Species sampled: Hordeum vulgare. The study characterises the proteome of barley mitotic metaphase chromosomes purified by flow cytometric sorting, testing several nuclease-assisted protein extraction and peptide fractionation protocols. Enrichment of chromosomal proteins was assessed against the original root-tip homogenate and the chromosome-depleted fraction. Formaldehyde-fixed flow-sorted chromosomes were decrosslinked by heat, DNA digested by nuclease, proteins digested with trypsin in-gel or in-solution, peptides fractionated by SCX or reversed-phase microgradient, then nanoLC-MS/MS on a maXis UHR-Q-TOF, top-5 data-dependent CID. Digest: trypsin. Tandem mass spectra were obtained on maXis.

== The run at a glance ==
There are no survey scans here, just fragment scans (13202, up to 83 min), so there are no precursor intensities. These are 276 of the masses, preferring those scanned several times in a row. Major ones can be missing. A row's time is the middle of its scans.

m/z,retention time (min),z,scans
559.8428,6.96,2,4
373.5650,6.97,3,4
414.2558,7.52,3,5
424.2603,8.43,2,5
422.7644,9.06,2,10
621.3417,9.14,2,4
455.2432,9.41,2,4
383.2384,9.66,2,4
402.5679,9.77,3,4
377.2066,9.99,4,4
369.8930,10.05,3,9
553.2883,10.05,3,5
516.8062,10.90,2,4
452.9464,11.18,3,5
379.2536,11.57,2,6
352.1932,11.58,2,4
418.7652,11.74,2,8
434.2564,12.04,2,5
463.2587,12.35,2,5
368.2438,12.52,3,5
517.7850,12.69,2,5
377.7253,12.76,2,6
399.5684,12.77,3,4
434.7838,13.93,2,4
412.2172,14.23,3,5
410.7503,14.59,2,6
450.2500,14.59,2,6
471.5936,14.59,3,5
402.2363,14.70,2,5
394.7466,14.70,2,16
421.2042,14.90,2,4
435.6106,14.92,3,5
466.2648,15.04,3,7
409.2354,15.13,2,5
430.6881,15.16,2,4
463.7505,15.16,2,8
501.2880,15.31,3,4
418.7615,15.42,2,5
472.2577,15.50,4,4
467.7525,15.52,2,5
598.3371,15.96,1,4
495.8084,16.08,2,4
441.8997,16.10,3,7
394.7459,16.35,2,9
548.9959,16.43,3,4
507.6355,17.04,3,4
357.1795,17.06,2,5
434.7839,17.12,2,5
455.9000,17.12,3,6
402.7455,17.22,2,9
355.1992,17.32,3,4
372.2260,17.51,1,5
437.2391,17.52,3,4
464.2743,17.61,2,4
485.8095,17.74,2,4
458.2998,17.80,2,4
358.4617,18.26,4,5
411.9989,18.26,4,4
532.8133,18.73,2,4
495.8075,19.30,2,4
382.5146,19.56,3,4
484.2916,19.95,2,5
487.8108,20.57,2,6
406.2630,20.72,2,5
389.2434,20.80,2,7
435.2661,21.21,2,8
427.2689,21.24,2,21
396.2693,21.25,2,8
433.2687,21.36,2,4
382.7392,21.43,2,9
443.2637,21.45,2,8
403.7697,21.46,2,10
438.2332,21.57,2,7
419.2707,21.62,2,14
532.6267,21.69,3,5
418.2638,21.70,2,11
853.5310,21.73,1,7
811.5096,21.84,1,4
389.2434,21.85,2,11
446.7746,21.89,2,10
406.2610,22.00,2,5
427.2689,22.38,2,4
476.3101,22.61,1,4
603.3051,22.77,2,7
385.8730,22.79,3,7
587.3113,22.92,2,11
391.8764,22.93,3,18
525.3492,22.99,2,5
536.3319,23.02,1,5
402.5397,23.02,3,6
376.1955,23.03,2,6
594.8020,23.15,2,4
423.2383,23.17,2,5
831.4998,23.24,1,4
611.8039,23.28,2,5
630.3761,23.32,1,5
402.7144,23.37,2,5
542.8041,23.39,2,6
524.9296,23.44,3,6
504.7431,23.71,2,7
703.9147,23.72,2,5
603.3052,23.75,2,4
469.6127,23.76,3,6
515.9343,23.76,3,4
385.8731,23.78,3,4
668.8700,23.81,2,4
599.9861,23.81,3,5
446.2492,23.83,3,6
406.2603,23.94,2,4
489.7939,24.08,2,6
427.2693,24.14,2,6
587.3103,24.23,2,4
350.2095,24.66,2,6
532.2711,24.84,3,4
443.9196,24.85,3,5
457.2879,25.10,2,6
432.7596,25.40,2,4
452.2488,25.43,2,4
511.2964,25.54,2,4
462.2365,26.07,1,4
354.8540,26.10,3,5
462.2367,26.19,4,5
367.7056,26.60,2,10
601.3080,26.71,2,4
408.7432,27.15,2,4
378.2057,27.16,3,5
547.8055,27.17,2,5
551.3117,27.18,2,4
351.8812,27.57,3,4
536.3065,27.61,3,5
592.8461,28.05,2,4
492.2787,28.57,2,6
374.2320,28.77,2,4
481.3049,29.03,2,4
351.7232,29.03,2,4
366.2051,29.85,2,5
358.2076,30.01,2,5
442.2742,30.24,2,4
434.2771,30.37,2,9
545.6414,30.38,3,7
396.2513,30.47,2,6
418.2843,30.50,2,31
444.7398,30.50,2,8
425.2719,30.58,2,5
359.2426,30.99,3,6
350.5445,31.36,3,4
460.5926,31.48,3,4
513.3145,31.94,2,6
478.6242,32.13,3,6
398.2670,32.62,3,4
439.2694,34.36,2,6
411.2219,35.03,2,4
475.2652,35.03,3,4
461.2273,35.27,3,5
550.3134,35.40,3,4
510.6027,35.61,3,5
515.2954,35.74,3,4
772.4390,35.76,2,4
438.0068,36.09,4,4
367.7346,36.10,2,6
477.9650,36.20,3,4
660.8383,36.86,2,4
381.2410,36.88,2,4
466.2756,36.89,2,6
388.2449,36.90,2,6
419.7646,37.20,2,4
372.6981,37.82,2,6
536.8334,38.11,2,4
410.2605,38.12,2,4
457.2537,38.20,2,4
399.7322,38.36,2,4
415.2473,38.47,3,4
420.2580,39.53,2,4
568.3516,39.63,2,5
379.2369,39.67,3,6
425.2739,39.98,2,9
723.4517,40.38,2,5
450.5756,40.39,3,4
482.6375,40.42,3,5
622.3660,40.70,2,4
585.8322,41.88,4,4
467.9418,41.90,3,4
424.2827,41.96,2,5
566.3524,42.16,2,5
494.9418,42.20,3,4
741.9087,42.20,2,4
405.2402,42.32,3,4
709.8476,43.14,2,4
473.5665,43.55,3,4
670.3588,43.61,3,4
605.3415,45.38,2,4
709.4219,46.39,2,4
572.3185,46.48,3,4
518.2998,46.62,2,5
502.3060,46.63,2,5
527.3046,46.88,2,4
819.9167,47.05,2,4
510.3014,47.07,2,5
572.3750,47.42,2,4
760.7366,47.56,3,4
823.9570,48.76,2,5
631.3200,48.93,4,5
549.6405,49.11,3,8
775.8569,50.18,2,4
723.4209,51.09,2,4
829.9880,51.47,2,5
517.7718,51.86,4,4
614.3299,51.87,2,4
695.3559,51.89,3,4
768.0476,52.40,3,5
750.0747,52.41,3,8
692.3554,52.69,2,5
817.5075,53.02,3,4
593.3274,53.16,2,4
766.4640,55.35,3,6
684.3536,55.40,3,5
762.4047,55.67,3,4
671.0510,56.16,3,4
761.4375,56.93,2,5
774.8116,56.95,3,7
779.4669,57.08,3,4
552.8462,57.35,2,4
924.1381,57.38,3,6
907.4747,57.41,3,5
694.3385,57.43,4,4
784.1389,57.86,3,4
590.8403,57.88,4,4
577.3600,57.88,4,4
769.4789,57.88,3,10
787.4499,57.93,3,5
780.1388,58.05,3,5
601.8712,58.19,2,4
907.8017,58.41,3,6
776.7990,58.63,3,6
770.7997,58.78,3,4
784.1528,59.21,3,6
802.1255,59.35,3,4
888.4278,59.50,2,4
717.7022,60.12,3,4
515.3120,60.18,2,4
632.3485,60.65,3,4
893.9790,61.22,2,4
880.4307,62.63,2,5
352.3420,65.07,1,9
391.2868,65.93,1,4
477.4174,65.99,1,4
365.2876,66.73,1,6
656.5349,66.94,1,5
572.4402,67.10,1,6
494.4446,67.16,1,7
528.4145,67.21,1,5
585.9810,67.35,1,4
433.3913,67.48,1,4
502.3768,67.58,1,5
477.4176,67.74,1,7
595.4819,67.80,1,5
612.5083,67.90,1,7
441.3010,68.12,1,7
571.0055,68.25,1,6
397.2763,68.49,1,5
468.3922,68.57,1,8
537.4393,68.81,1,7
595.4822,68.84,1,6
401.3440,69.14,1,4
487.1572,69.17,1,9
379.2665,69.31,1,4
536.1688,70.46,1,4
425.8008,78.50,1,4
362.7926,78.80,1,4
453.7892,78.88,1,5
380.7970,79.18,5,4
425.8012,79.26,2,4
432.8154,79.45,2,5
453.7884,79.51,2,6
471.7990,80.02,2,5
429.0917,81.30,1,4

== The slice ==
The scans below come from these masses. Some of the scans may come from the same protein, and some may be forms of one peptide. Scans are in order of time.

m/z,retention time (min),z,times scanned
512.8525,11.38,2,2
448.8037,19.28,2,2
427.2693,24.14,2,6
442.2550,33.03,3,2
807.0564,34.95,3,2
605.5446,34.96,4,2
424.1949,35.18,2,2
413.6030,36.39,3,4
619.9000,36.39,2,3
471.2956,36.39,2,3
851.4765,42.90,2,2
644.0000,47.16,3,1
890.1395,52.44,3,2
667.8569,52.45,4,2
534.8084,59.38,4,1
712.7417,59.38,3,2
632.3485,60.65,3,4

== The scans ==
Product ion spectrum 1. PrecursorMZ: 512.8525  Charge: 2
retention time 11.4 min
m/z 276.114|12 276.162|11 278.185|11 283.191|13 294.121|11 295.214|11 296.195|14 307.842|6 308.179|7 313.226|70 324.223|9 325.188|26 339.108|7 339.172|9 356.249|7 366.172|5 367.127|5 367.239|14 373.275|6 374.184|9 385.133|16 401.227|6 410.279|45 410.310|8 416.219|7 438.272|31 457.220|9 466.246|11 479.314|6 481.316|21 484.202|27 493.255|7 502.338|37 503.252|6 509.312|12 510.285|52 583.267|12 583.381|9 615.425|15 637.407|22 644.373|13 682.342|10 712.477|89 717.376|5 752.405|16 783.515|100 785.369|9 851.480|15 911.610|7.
First choice: LKAPLGGLKK - 0.99
From: Predicted protein (F2D1H7)
Peak identities: 295.21 (b3-H2O) | 313.23 (b3) | 325.19 (internal PLGG) | 367.24 (b8-NH3++) | 410.28 (b4) | 438.27 (internal PLGGL) | 502.34 (y5) | 615.43 (y6) | 637.41 (b7) | 712.48 (y7) | 783.52 (y8) | 911.61 (y9)
Likely co-fragmented peptide: VVSC[+57.0215]HVVLEPHTR/3 at m/z 511.61, with 510.29 (y4) | 583.27 (b5) | 682.34 (b6) | 752.41 (y6) | 851.48 (y7)

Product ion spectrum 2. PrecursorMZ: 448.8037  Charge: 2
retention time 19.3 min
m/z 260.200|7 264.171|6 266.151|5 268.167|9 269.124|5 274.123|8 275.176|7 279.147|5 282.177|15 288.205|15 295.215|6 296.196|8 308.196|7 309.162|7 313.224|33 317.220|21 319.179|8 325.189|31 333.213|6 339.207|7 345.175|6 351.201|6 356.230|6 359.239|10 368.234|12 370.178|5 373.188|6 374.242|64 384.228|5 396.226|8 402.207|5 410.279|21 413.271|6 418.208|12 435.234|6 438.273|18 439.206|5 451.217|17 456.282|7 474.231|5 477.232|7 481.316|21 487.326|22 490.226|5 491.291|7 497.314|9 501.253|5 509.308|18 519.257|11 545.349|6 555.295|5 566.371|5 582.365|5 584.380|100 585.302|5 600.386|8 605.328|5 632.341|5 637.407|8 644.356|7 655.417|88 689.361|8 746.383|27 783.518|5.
Relative to scan 1, the neutral mass is about 128.10 Da lighter. Shared peaks include scan 1's b3, b4 and b7. Moved by the same mass: scan 1's y5 to 374.24 (y4 here), y6 to 487.33 (y5 here), y7 to 584.38 (y6 here), y8 to 655.42 (y7 here), y9 to 783.52 (y8 here).
First choice: LKAPLGGLK - 0.99
From: Predicted protein (F2D1H7)
Peak identities: 260.20 (y2) | 268.17 (internal PLG) | 295.22 (b3-H2O) | 296.20 (b3-NH3) | 313.22 (b3) | 317.22 (y3) | 325.19 (internal PLGG) | 339.21 (internal APLG) | 356.23 (y4-H2O) | 374.24 (y4) | 410.28 (b4) | 438.27 (internal PLGGL) | 487.33 (y5) | 584.38 (y6) | 637.41 (b7) | 655.42 (y7) | 783.52 (y8)

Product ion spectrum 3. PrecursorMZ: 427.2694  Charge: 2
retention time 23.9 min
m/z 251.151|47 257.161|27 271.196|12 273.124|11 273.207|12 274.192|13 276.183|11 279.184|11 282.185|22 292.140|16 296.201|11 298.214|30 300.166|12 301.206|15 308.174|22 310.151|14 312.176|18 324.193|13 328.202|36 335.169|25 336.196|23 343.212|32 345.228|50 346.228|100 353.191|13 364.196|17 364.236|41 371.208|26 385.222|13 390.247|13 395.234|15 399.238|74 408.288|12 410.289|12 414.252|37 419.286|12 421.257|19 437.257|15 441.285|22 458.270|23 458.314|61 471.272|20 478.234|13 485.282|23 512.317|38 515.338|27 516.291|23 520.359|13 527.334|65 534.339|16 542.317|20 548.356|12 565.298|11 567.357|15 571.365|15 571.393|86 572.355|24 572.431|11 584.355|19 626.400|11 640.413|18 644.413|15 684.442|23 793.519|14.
First choice: unidentified

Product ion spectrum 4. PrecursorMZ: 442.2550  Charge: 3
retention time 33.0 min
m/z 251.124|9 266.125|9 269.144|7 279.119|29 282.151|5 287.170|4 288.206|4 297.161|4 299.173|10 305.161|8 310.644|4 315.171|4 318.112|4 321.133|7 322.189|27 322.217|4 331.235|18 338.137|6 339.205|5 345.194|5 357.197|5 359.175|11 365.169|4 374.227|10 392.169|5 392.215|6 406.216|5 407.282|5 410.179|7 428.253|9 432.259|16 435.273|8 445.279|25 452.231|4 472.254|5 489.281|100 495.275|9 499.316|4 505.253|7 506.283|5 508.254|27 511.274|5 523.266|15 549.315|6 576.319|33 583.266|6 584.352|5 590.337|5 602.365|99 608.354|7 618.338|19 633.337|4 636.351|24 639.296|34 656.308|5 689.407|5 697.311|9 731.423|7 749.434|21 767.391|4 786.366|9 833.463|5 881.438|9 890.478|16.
First choice: LIAHGGSLMNLAK - 0.99
From: Nucleolar protein 58 (LOC123424804, A0A8I6XCZ6)
Peak identities: 266.13 (internal AHG) | 299.17 (internal NLA) | 322.19 (internal IAH) | 331.24 (y3) | 359.18 (internal LMN) | 428.25 (y4-NH3) | 435.27 (b4) | 445.28 (y4) | 549.32 (b6) | 576.32 (y5) | 608.35 (a7) | 618.34 (b7-H2O) | 636.35 (b7) | 689.41 (y6) | 731.42 (b8-H2O) | 749.43 (b8) | 833.46 (y8) | 890.48 (y9)

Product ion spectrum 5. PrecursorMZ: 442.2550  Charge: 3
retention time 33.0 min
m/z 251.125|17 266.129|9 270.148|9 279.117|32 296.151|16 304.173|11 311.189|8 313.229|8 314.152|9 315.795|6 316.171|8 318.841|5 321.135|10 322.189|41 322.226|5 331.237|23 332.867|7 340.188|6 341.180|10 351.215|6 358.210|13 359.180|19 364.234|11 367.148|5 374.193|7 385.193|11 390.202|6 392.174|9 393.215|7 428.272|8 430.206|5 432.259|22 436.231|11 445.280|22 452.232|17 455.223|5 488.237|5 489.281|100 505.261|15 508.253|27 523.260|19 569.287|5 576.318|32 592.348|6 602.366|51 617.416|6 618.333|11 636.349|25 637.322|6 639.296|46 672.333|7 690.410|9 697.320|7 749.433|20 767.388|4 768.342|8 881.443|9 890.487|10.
Same precursor as scan 4 and at about the same time. The peaks in common include that scan's b7, b8, y3, y4, y5 and y9.
First choice: LIAHGGSLMNLAK - 0.90
From: Nucleolar protein 58 (LOC123424804, A0A8I6XCZ6)
Peak identities: 331.24 (y3) | 445.28 (y4) | 576.32 (y5) | 618.33 (b7-H2O) | 636.35 (b7) | 749.43 (b8) | 890.49 (y9)

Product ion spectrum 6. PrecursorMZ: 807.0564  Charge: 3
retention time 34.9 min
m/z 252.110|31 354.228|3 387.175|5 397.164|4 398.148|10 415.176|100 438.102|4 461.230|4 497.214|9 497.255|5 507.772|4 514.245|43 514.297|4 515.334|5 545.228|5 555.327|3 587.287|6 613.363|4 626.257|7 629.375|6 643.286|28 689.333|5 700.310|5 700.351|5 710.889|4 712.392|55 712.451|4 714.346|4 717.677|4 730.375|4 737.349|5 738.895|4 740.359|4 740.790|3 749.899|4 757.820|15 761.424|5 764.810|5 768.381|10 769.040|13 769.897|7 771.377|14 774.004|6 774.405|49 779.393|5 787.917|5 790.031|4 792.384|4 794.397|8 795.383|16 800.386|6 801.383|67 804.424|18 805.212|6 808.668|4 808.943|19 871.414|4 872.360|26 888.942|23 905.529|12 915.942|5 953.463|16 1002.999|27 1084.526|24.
First choice: NHYVEGGDAGNREDYINQLVR - 0.99
From: Predicted protein (F2D1H7)
Peak identities: 252.11 (b2) | 397.16 (b3-H2O) | 398.15 (b3-NH3) | 415.18 (b3) | 497.21 (b4-NH3) | 514.25 (b4) | 515.33 (y4) | 626.26 (b5-NH3) | 629.38 (y5) | 643.29 (b5) | 700.31 (b6) | 730.38 (y12-NH3++) | 757.82 (b14++) | 769.04 (y20+++) | 774.41 (y13++) | 801.38 (p-NH3+++) | 872.36 (b8) | 888.94 (y16++) | 905.53 (y7) | 953.46 (y17++) | 1003.00 (y18++) | 1084.53 (y19++)

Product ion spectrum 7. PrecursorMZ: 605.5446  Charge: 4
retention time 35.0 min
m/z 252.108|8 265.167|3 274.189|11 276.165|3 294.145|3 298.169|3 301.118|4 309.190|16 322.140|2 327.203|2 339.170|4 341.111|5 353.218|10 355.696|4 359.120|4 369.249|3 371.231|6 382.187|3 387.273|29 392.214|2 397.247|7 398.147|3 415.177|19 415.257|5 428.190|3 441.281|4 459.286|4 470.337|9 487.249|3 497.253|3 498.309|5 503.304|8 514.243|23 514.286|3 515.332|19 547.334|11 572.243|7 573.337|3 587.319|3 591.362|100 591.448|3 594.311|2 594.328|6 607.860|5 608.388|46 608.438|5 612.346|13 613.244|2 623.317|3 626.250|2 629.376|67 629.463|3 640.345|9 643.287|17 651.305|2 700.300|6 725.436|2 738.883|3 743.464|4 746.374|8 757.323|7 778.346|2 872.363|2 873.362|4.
Same neutral mass as scan 6, in a different charge state and at about the same time. The peaks in common include that scan's b2, b3, b4, b5, b6, b8, y4 and y5.
First choice: NHYVEGGDAGNREDYINQLVR - 0.99
From: Predicted protein (F2D1H7)
Peak identities: 252.11 (b2) | 274.19 (y2) | 301.12 (internal GGDA) | 359.12 (internal EGGD) | 387.27 (y3) | 398.15 (b3-NH3) | 415.18 (b3) | 498.31 (y4-NH3) | 514.24 (b4) | 515.33 (y4) | 612.35 (y5-NH3) | 626.25 (b5-NH3) | 629.38 (y5) | 643.29 (b5) | 700.30 (b6) | 725.44 (y6-NH3) | 738.88 (y12++) | 757.32 (b7) | 872.36 (b8)

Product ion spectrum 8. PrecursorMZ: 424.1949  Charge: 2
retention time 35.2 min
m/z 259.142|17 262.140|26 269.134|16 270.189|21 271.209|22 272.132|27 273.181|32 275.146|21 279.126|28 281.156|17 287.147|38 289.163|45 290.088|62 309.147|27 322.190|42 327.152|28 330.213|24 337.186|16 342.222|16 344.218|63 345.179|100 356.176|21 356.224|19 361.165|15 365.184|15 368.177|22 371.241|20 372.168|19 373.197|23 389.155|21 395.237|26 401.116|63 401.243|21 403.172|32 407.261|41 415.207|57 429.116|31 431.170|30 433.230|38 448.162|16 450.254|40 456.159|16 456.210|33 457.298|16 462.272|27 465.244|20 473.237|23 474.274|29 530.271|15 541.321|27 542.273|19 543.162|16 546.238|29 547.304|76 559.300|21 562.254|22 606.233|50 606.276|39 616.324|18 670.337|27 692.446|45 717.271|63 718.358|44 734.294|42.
First choice: no confident match

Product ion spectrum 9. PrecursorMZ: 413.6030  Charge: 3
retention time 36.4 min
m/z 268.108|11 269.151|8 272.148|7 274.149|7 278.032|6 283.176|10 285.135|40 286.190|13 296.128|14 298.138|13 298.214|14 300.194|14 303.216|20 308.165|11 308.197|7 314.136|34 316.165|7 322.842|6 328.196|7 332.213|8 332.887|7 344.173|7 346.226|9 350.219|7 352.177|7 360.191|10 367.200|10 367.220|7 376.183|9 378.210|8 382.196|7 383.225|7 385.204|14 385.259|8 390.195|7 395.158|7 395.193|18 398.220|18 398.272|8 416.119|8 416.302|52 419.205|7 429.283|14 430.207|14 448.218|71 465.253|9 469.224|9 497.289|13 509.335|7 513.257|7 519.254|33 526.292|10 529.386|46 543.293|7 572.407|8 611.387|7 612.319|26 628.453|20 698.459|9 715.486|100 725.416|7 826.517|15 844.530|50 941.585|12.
First choice: VVVPESVLLKR - 0.99
From: Predicted protein (F2D1H7)
Peak identities: 286.19 (y2-NH3) | 296.13 (internal PES-H2O) | 298.21 (b3) | 300.19 (internal SVL) | 303.22 (y2) | 314.14 (internal PES) | 416.30 (y3) | 526.29 (internal PESVL) | 529.39 (y4) | 628.45 (y5) | 698.46 (y6-NH3) | 715.49 (y6) | 826.52 (y7-H2O) | 844.53 (y7) | 941.59 (y8)

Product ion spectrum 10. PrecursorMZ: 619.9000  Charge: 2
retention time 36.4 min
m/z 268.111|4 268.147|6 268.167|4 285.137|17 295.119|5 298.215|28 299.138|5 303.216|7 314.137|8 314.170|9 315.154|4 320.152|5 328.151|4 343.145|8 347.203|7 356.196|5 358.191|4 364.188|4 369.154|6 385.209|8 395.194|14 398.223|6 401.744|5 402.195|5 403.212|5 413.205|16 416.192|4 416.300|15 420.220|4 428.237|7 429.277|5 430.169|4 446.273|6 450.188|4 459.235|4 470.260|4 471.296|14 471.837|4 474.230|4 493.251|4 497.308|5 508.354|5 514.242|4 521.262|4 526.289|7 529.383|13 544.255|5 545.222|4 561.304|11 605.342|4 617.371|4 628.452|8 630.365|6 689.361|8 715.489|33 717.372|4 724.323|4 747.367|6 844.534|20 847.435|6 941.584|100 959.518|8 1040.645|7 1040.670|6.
The same neutral mass as scan 9, in a different charge state and at about the same time. Shared peaks include scan 9's b3, y2, y3, y4, y5, y6, y7 and y8.
First choice: VVVPESVLLKR - 0.99
From: Predicted protein (F2D1H7)
Peak identities: 298.22 (b3) | 303.22 (y2) | 314.14 (internal PES) | 413.21 (internal VPES) | 416.30 (y3) | 471.30 (y8++) | 526.29 (internal PESVL) | 529.38 (y4) | 628.45 (y5) | 715.49 (y6) | 844.53 (y7) | 941.58 (y8) | 1040.65 (y9)

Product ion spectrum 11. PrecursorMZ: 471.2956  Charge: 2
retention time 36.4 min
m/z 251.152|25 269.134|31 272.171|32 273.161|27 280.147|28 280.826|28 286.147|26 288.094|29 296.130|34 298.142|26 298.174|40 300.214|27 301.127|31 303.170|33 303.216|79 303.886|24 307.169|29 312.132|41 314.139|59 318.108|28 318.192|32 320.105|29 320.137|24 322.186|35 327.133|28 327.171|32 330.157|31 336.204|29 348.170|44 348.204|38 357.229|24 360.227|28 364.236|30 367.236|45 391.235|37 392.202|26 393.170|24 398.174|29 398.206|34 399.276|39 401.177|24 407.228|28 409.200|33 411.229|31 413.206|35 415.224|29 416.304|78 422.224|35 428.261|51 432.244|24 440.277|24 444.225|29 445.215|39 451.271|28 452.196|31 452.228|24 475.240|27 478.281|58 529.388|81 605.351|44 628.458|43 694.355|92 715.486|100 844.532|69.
Relative to scan 10, this peptide measures about 297.21 Da lighter. Recurring here: scan 10's y2, y3, y4, y5, y6 and y7.
First choice: PESVLLKR - 0.99
From: Predicted protein (F2D1H7)
Peak identities: 286.15 (a3) | 296.13 (b3-H2O) | 303.22 (y2) | 314.14 (b3) | 399.28 (y3-NH3) | 413.21 (b4) | 416.30 (y3) | 529.39 (y4) | 628.46 (y5) | 715.49 (y6) | 844.53 (y7)

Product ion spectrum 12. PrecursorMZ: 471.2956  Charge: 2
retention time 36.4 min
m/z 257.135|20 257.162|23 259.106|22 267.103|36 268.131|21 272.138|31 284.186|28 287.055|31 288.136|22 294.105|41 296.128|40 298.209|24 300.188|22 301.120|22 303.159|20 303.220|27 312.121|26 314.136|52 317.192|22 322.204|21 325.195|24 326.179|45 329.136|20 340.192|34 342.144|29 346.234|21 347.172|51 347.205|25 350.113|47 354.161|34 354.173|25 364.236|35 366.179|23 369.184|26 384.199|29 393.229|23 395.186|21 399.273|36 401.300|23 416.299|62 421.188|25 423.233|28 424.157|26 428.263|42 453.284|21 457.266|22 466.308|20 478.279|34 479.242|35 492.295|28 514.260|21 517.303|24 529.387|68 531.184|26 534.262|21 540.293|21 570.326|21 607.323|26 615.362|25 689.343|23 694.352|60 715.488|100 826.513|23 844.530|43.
The same precursor as scan 11 and at about the same time. Shared peaks include scan 11's b3, y2, y3, y4, y6 and y7.
First choice: PESVLLKR - 0.99
From: Predicted protein (F2D1H7)
Peak identities: 296.13 (b3-H2O) | 303.22 (y2) | 314.14 (b3) | 399.27 (y3-NH3) | 416.30 (y3) | 529.39 (y4) | 715.49 (y6) | 826.51 (y7-H2O) | 844.53 (y7)

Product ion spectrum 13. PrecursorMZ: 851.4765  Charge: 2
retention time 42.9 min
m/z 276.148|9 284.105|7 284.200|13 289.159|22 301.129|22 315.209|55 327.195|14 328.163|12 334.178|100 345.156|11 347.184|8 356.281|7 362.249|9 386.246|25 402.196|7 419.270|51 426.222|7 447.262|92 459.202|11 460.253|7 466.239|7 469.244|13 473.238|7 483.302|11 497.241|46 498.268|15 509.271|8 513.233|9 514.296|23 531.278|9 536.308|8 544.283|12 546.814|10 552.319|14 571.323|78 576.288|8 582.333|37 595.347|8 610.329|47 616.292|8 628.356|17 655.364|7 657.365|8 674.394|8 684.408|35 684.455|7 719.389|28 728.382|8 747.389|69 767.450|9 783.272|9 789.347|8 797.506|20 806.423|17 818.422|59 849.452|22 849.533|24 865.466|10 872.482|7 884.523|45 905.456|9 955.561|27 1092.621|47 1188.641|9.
First choice: YGLIYHASLIGQAAPK - 0.99
From: Nucleolar protein 58 (LOC123424804, A0A8I6XCZ6)
Peak identities: 284.20 (internal GLI) | 301.13 (internal YH) | 315.21 (y3) | 328.16 (internal GQAA) | 334.18 (b3) | 386.25 (y4) | 419.27 (a4) | 447.26 (b4) | 459.20 (internal YHAS) | 514.30 (y5) | 546.81 (y11++) | 571.32 (y6) | 582.33 (a5) | 610.33 (b5) | 684.41 (y7) | 719.39 (a6) | 747.39 (b6) | 818.42 (b7) | 884.52 (y9) | 905.46 (b8) | 955.56 (y10) | 1092.62 (y11) | 1188.64 (b11)

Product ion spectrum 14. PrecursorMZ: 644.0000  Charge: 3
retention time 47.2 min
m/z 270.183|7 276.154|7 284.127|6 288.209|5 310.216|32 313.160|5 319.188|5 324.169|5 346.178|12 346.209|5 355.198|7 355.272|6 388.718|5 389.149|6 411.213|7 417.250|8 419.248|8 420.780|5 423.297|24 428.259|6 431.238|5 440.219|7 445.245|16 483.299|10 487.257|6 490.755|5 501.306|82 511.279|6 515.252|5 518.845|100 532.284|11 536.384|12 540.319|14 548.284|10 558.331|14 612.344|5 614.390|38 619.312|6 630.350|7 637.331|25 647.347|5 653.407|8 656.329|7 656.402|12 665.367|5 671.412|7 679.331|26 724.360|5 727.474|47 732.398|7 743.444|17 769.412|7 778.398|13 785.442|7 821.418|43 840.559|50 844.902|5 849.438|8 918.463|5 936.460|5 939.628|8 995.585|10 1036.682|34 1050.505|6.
First choice: LKIDC[+57.0215]LHNSAVMELMR - 0.90
From: Nucleolar protein 58 (LOC123424804, A0A8I6XCZ6)
Peak identities: 355.27 (b3) | 419.25 (y3) | 548.28 (y4) | 679.33 (y5) | 778.40 (y6) | 844.90 (y14++) | 849.44 (y7) | 918.46 (y8-H2O) | 936.46 (y8) | 1050.51 (y9)
Likely co-fragmented peptide: TFPVILLPKEK/2 at m/z 642.90, with 276.15 (y2) | 346.18 (b3) | 445.25 (b4) | 501.31 (y4) | 558.33 (b5) | 614.39 (y5) | 671.41 (b6) | 727.47 (y6) | 840.56 (y7) | 939.63 (y8) | 1036.68 (y9)

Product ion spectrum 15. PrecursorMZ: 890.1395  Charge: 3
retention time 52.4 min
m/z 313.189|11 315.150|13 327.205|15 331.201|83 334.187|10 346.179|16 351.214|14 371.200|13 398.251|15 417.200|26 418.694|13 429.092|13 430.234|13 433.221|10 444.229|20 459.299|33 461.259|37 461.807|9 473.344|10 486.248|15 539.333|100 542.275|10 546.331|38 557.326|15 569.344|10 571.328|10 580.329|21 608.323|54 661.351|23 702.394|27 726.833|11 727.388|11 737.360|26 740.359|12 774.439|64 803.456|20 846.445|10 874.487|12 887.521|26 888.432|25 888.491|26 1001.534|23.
First choice: AFNKFENTSDALSAATLLIDSKPSK - 0.90
From: Nucleolar protein 58 (LOC123424804, A0A8I6XCZ6)
Peak identities: 313.19 (y3-H2O) | 315.15 (b3-H2O) | 331.20 (y3) | 417.20 (b7-H2O++) | 444.23 (b4-NH3) | 459.30 (y4) | 461.26 (b4) | 546.33 (y5) | 580.33 (a5) | 608.32 (b5) | 661.35 (y6) | 737.36 (b6) | 740.36 (b14-NH3++) | 774.44 (y7) | 887.52 (y8)

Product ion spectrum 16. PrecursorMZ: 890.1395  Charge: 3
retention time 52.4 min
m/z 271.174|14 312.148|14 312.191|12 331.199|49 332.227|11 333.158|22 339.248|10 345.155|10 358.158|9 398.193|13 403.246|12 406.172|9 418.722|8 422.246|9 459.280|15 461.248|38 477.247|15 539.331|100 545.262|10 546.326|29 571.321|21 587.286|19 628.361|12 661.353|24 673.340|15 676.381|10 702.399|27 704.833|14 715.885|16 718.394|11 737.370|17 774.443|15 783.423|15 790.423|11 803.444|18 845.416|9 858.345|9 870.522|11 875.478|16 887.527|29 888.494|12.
The same precursor as scan 15 and at about the same time. Recurring here: scan 15's b4, b6, y3, y5, y6, y7 and y8.
First choice: AFNKFENTSDALSAATLLIDSKPSK - 0.90
From: Nucleolar protein 58 (LOC123424804, A0A8I6XCZ6)
Peak identities: 331.20 (y3) | 333.16 (b3) | 461.25 (b4) | 546.33 (y5) | 661.35 (y6) | 704.83 (b13-NH3++) | 737.37 (b6) | 774.44 (y7) | 887.53 (y8)

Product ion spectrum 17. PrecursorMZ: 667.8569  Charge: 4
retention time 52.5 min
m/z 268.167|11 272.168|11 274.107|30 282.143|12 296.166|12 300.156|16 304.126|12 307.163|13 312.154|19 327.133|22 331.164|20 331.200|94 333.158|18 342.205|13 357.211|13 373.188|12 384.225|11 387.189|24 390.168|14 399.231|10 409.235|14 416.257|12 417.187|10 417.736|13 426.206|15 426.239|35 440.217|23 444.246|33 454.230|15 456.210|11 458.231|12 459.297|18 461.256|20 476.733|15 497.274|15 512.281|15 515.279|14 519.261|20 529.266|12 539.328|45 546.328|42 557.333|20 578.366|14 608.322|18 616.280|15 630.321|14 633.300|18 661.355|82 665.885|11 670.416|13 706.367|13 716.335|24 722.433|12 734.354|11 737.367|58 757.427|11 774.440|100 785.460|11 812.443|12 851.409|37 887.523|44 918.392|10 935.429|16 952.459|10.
The same neutral mass as scan 15, in a different charge state and at about the same time. Recurring here: scan 15's b5, b6, y3, y4, y5, y6, y7 and y8.
First choice: AFNKFENTSDALSAATLLIDSKPSK - 0.99
From: Nucleolar protein 58 (LOC123424804, A0A8I6XCZ6)
Peak identities: 274.11 (internal SDA) | 300.16 (internal DAL) | 331.16 (internal DSK) | 331.20 (y3) | 333.16 (b3) | 342.21 (internal LID) | 387.19 (internal SDAL) | 426.21 (b7++) | 444.25 (internal IDSK) | 459.30 (y4) | 461.26 (b4) | 476.73 (b8++) | 519.26 (internal NKFE) | 546.33 (y5) | 608.32 (b5) | 661.36 (y6) | 665.89 (y13++) | 722.43 (y14++) | 737.37 (b6) | 774.44 (y7) | 851.41 (b7) | 887.52 (y8) | 935.43 (b8-NH3) | 952.46 (b8)

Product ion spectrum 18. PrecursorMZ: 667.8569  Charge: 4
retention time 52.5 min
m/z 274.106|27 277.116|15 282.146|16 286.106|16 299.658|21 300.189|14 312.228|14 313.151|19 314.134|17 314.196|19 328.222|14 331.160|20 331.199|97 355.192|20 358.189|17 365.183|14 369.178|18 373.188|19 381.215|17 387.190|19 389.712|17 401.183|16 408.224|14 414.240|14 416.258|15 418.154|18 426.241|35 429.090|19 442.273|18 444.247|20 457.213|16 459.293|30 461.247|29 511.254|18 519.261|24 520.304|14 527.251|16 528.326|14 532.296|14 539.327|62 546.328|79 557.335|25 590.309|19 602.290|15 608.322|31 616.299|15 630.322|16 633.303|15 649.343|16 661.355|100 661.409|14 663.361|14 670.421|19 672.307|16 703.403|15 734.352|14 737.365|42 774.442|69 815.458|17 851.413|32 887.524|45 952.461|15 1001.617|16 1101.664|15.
The same precursor as scan 17 and at about the same time. Shared peaks include scan 17's b7, b8, y3, y4, y5, y6, y7 and y8.
First choice: AFNKFENTSDALSAATLLIDSKPSK - 0.99
From: Nucleolar protein 58 (LOC123424804, A0A8I6XCZ6)
Peak identities: 274.11 (internal SDA) | 313.15 (internal DSK-H2O) | 331.16 (internal DSK) | 331.20 (y3) | 369.18 (b6++) | 387.19 (internal SDAL) | 442.27 (y4-NH3) | 444.25 (internal IDSK) | 459.29 (y4) | 461.25 (b4) | 519.26 (internal NKFE) | 528.33 (y5-H2O) | 546.33 (y5) | 590.31 (b5-H2O) | 608.32 (b5) | 661.36 (y6) | 663.36 (p-H2O++++) | 737.37 (b6) | 774.44 (y7) | 815.46 (y16++) | 851.41 (b7) | 887.52 (y8) | 952.46 (b8) | 1101.66 (y10)

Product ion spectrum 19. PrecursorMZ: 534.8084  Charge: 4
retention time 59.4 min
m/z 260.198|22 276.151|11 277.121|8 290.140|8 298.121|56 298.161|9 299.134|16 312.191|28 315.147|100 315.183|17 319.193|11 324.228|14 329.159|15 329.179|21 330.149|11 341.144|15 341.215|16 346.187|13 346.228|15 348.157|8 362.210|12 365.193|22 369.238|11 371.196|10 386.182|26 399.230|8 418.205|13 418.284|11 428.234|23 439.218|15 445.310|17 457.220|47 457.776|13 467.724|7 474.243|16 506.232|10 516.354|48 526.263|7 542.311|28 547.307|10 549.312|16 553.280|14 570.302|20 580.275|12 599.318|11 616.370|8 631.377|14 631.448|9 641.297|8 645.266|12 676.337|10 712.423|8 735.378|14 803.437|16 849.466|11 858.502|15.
First choice: AAWQIFTPLLHNIDAGKLK - 0.90
From: Glucose-6-phosphate 1-dehydrogenase (cyt-G6PDH, D3U718)
Peak identities: 260.20 (y2) | 312.19 (internal TPL) | 324.23 (internal PLL) | 329.16 (b3) | 365.19 (internal LHN) | 386.18 (internal AWQ) | 445.31 (y4) | 457.22 (b4) | 516.35 (y5) | 542.31 (a5) | 553.28 (b5-NH3) | 570.30 (b5) | 631.38 (y6) | 858.50 (y8)

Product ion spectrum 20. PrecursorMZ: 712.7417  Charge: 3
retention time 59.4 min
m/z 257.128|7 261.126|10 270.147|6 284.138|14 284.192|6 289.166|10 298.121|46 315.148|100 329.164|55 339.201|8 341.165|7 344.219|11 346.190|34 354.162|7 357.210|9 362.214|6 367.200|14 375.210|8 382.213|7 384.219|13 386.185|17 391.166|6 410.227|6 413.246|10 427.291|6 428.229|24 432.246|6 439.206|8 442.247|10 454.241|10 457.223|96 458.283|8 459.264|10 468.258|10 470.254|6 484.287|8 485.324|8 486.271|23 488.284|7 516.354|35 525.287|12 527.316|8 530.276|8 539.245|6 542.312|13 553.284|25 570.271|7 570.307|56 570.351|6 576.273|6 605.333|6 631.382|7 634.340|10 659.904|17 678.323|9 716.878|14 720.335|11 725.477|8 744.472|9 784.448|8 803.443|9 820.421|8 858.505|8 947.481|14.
The same neutral mass as scan 19, in a different charge state and at about the same time. The peaks in common include that scan's b3, b4, b5, y5, y6 and y8.
First choice: AAWQIFTPLLHNIDAGKLK - 0.90
From: Glucose-6-phosphate 1-dehydrogenase (cyt-G6PDH, D3U718)
Peak identities: 329.16 (b3) | 386.19 (internal AWQ) | 428.23 (internal WQI) | 457.22 (b4) | 459.26 (internal IFTP) | 516.35 (y5) | 542.31 (a5) | 553.28 (b5-NH3) | 570.31 (b5) | 631.38 (y6) | 659.90 (y12++) | 744.47 (y7) | 858.51 (y8)

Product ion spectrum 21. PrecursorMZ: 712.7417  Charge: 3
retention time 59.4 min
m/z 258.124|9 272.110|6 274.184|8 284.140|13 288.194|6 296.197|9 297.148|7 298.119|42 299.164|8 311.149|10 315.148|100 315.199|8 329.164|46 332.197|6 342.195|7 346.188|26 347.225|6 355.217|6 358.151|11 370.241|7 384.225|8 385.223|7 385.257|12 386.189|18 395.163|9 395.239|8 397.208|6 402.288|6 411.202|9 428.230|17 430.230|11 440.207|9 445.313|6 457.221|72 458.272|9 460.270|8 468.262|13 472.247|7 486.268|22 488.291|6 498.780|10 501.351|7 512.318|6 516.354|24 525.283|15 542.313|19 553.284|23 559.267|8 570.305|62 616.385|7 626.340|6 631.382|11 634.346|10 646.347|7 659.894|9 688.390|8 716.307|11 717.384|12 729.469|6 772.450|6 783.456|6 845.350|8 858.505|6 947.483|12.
Same precursor as scan 20 and at about the same time. Recurring here: scan 20's b3, b4, b5, y5, y6, y8 and y12++.
First choice: AAWQIFTPLLHNIDAGKLK - 0.99
From: Glucose-6-phosphate 1-dehydrogenase (cyt-G6PDH, D3U718)
Peak identities: 311.15 (b3-H2O) | 329.16 (b3) | 428.23 (internal WQI) | 445.31 (y4) | 457.22 (b4) | 516.35 (y5) | 542.31 (a5) | 553.28 (b5-NH3) | 570.31 (b5) | 631.38 (y6) | 659.89 (y12++) | 717.38 (b6) | 858.51 (y8)

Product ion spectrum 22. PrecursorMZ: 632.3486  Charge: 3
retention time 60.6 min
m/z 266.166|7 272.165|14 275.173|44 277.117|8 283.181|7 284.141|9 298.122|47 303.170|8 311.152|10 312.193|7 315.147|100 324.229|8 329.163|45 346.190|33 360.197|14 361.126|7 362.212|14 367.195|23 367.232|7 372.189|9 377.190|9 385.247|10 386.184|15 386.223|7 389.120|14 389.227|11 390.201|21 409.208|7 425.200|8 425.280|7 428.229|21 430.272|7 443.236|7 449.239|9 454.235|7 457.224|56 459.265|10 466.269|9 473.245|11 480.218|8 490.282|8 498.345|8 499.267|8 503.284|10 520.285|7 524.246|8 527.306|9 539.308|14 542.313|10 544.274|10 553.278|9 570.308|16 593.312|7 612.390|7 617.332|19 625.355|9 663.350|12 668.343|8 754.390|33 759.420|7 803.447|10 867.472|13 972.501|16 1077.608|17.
Compared with scan 20, this peptide measures about 241.18 Da lighter. Shared peaks include scan 20's b3, b4 and b5. Moved by the same mass, divided by the ion's charge: scan 20's y5 to 275.17 (y3 here), y6 to 390.20 (y4 here), y7 to 503.28 (y5 here), y8 to 617.33 (y6 here), y12++ to 539.31 (y10++ here).
First choice: AAWQIFTPLLHNIDAGK - 0.99
From: Glucose-6-phosphate 1-dehydrogenase (cyt-G6PDH, D3U718)
Peak identities: 275.17 (y3) | 311.15 (b3-H2O) | 312.19 (internal TPL) | 324.23 (internal PLL) | 329.16 (b3) | 362.21 (internal IFT) | 372.19 (y4-H2O) | 386.18 (internal AWQ) | 390.20 (y4) | 425.28 (internal TPLL) | 428.23 (internal WQI) | 457.22 (b4) | 459.27 (internal IFTP) | 499.27 (internal AWQI) | 503.28 (y5) | 539.31 (y10++) | 542.31 (a5) | 553.28 (b5-NH3) | 570.31 (b5) | 617.33 (y6) | 754.39 (y7) | 867.47 (y8) | 1077.61 (y10)

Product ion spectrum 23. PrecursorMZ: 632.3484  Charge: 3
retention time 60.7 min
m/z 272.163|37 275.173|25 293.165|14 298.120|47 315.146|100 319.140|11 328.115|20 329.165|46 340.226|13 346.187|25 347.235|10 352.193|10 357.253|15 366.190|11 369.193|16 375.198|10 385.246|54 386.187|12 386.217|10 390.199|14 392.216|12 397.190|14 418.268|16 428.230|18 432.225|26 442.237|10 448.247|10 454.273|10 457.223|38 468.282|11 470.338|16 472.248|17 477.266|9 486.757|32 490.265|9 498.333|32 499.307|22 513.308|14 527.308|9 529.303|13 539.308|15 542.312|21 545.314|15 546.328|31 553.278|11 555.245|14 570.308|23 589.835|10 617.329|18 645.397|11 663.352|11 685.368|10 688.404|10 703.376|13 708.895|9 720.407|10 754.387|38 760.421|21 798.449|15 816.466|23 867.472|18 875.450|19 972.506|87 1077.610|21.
Same precursor as scan 22 and at about the same time. Shared peaks include that scan's b5, y3, y4, y6, y7, y8, y10 and y10++.
First choice: AAWQIFTPLLHNIDAGK - 0.99
From: Glucose-6-phosphate 1-dehydrogenase (cyt-G6PDH, D3U718)
Peak identities: 275.17 (y3) | 329.17 (b3) | 386.19 (internal AWQ) | 390.20 (y4) | 428.23 (internal WQI) | 457.22 (b4) | 490.27 (internal QIFT) | 539.31 (y10++) | 542.31 (a5) | 553.28 (b5-NH3) | 570.31 (b5) | 589.84 (y11++) | 617.33 (y6) | 754.39 (y7) | 867.47 (y8) | 1077.61 (y10)

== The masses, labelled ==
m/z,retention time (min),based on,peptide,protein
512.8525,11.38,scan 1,LKAPLGGLKK,Predicted protein (F2D1H7)
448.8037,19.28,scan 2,LKAPLGGLK,Predicted protein (F2D1H7)
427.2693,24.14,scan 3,not assigned,-
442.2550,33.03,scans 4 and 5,LIAHGGSLMNLAK,Nucleolar protein 58 (A0A8I6XCZ6)
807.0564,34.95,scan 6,NHYVEGGDAGNREDYINQLVR,Predicted protein (F2D1H7)
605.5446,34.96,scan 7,NHYVEGGDAGNREDYINQLVR,Predicted protein (F2D1H7)
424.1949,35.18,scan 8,not assigned,-
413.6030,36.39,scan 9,VVVPESVLLKR,Predicted protein (F2D1H7)
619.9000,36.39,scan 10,VVVPESVLLKR,Predicted protein (F2D1H7)
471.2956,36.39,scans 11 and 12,PESVLLKR,Predicted protein (F2D1H7)
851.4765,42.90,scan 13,YGLIYHASLIGQAAPK,Nucleolar protein 58 (A0A8I6XCZ6)
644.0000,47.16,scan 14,LKIDC[+57.0215]LHNSAVMELMR,Nucleolar protein 58 (A0A8I6XCZ6)
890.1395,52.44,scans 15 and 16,AFNKFENTSDALSAATLLIDSKPSK,Nucleolar protein 58 (A0A8I6XCZ6)
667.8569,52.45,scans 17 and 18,AFNKFENTSDALSAATLLIDSKPSK,Nucleolar protein 58 (A0A8I6XCZ6)
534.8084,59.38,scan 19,AAWQIFTPLLHNIDAGKLK,cyt-G6PDH
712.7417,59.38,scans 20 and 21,AAWQIFTPLLHNIDAGKLK,cyt-G6PDH
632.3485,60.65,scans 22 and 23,AAWQIFTPLLHNIDAGK,cyt-G6PDH

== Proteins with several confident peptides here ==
- Scans 1, 2, 6, 7, 9, 10, 11 and 12: 5 peptides of Predicted protein (F2D1H7). These scans cover residues 8-18, 209-218 and 221-241 of its 244 residues.
- Scans 4, 5, 13, 14, 15, 16, 17 and 18: 4 peptides of Nucleolar protein 58 (LOC123424804, A0A8I6XCZ6). These scans cover residues 46-70, 100-115, 296-308 and 336-351 of its 557 residues.
- Scans 19, 20, 21, 22 and 23: 2 peptides of Glucose-6-phosphate 1-dehydrogenase (cyt-G6PDH, D3U718). These scans cover residues 454-472 of its 509 residues.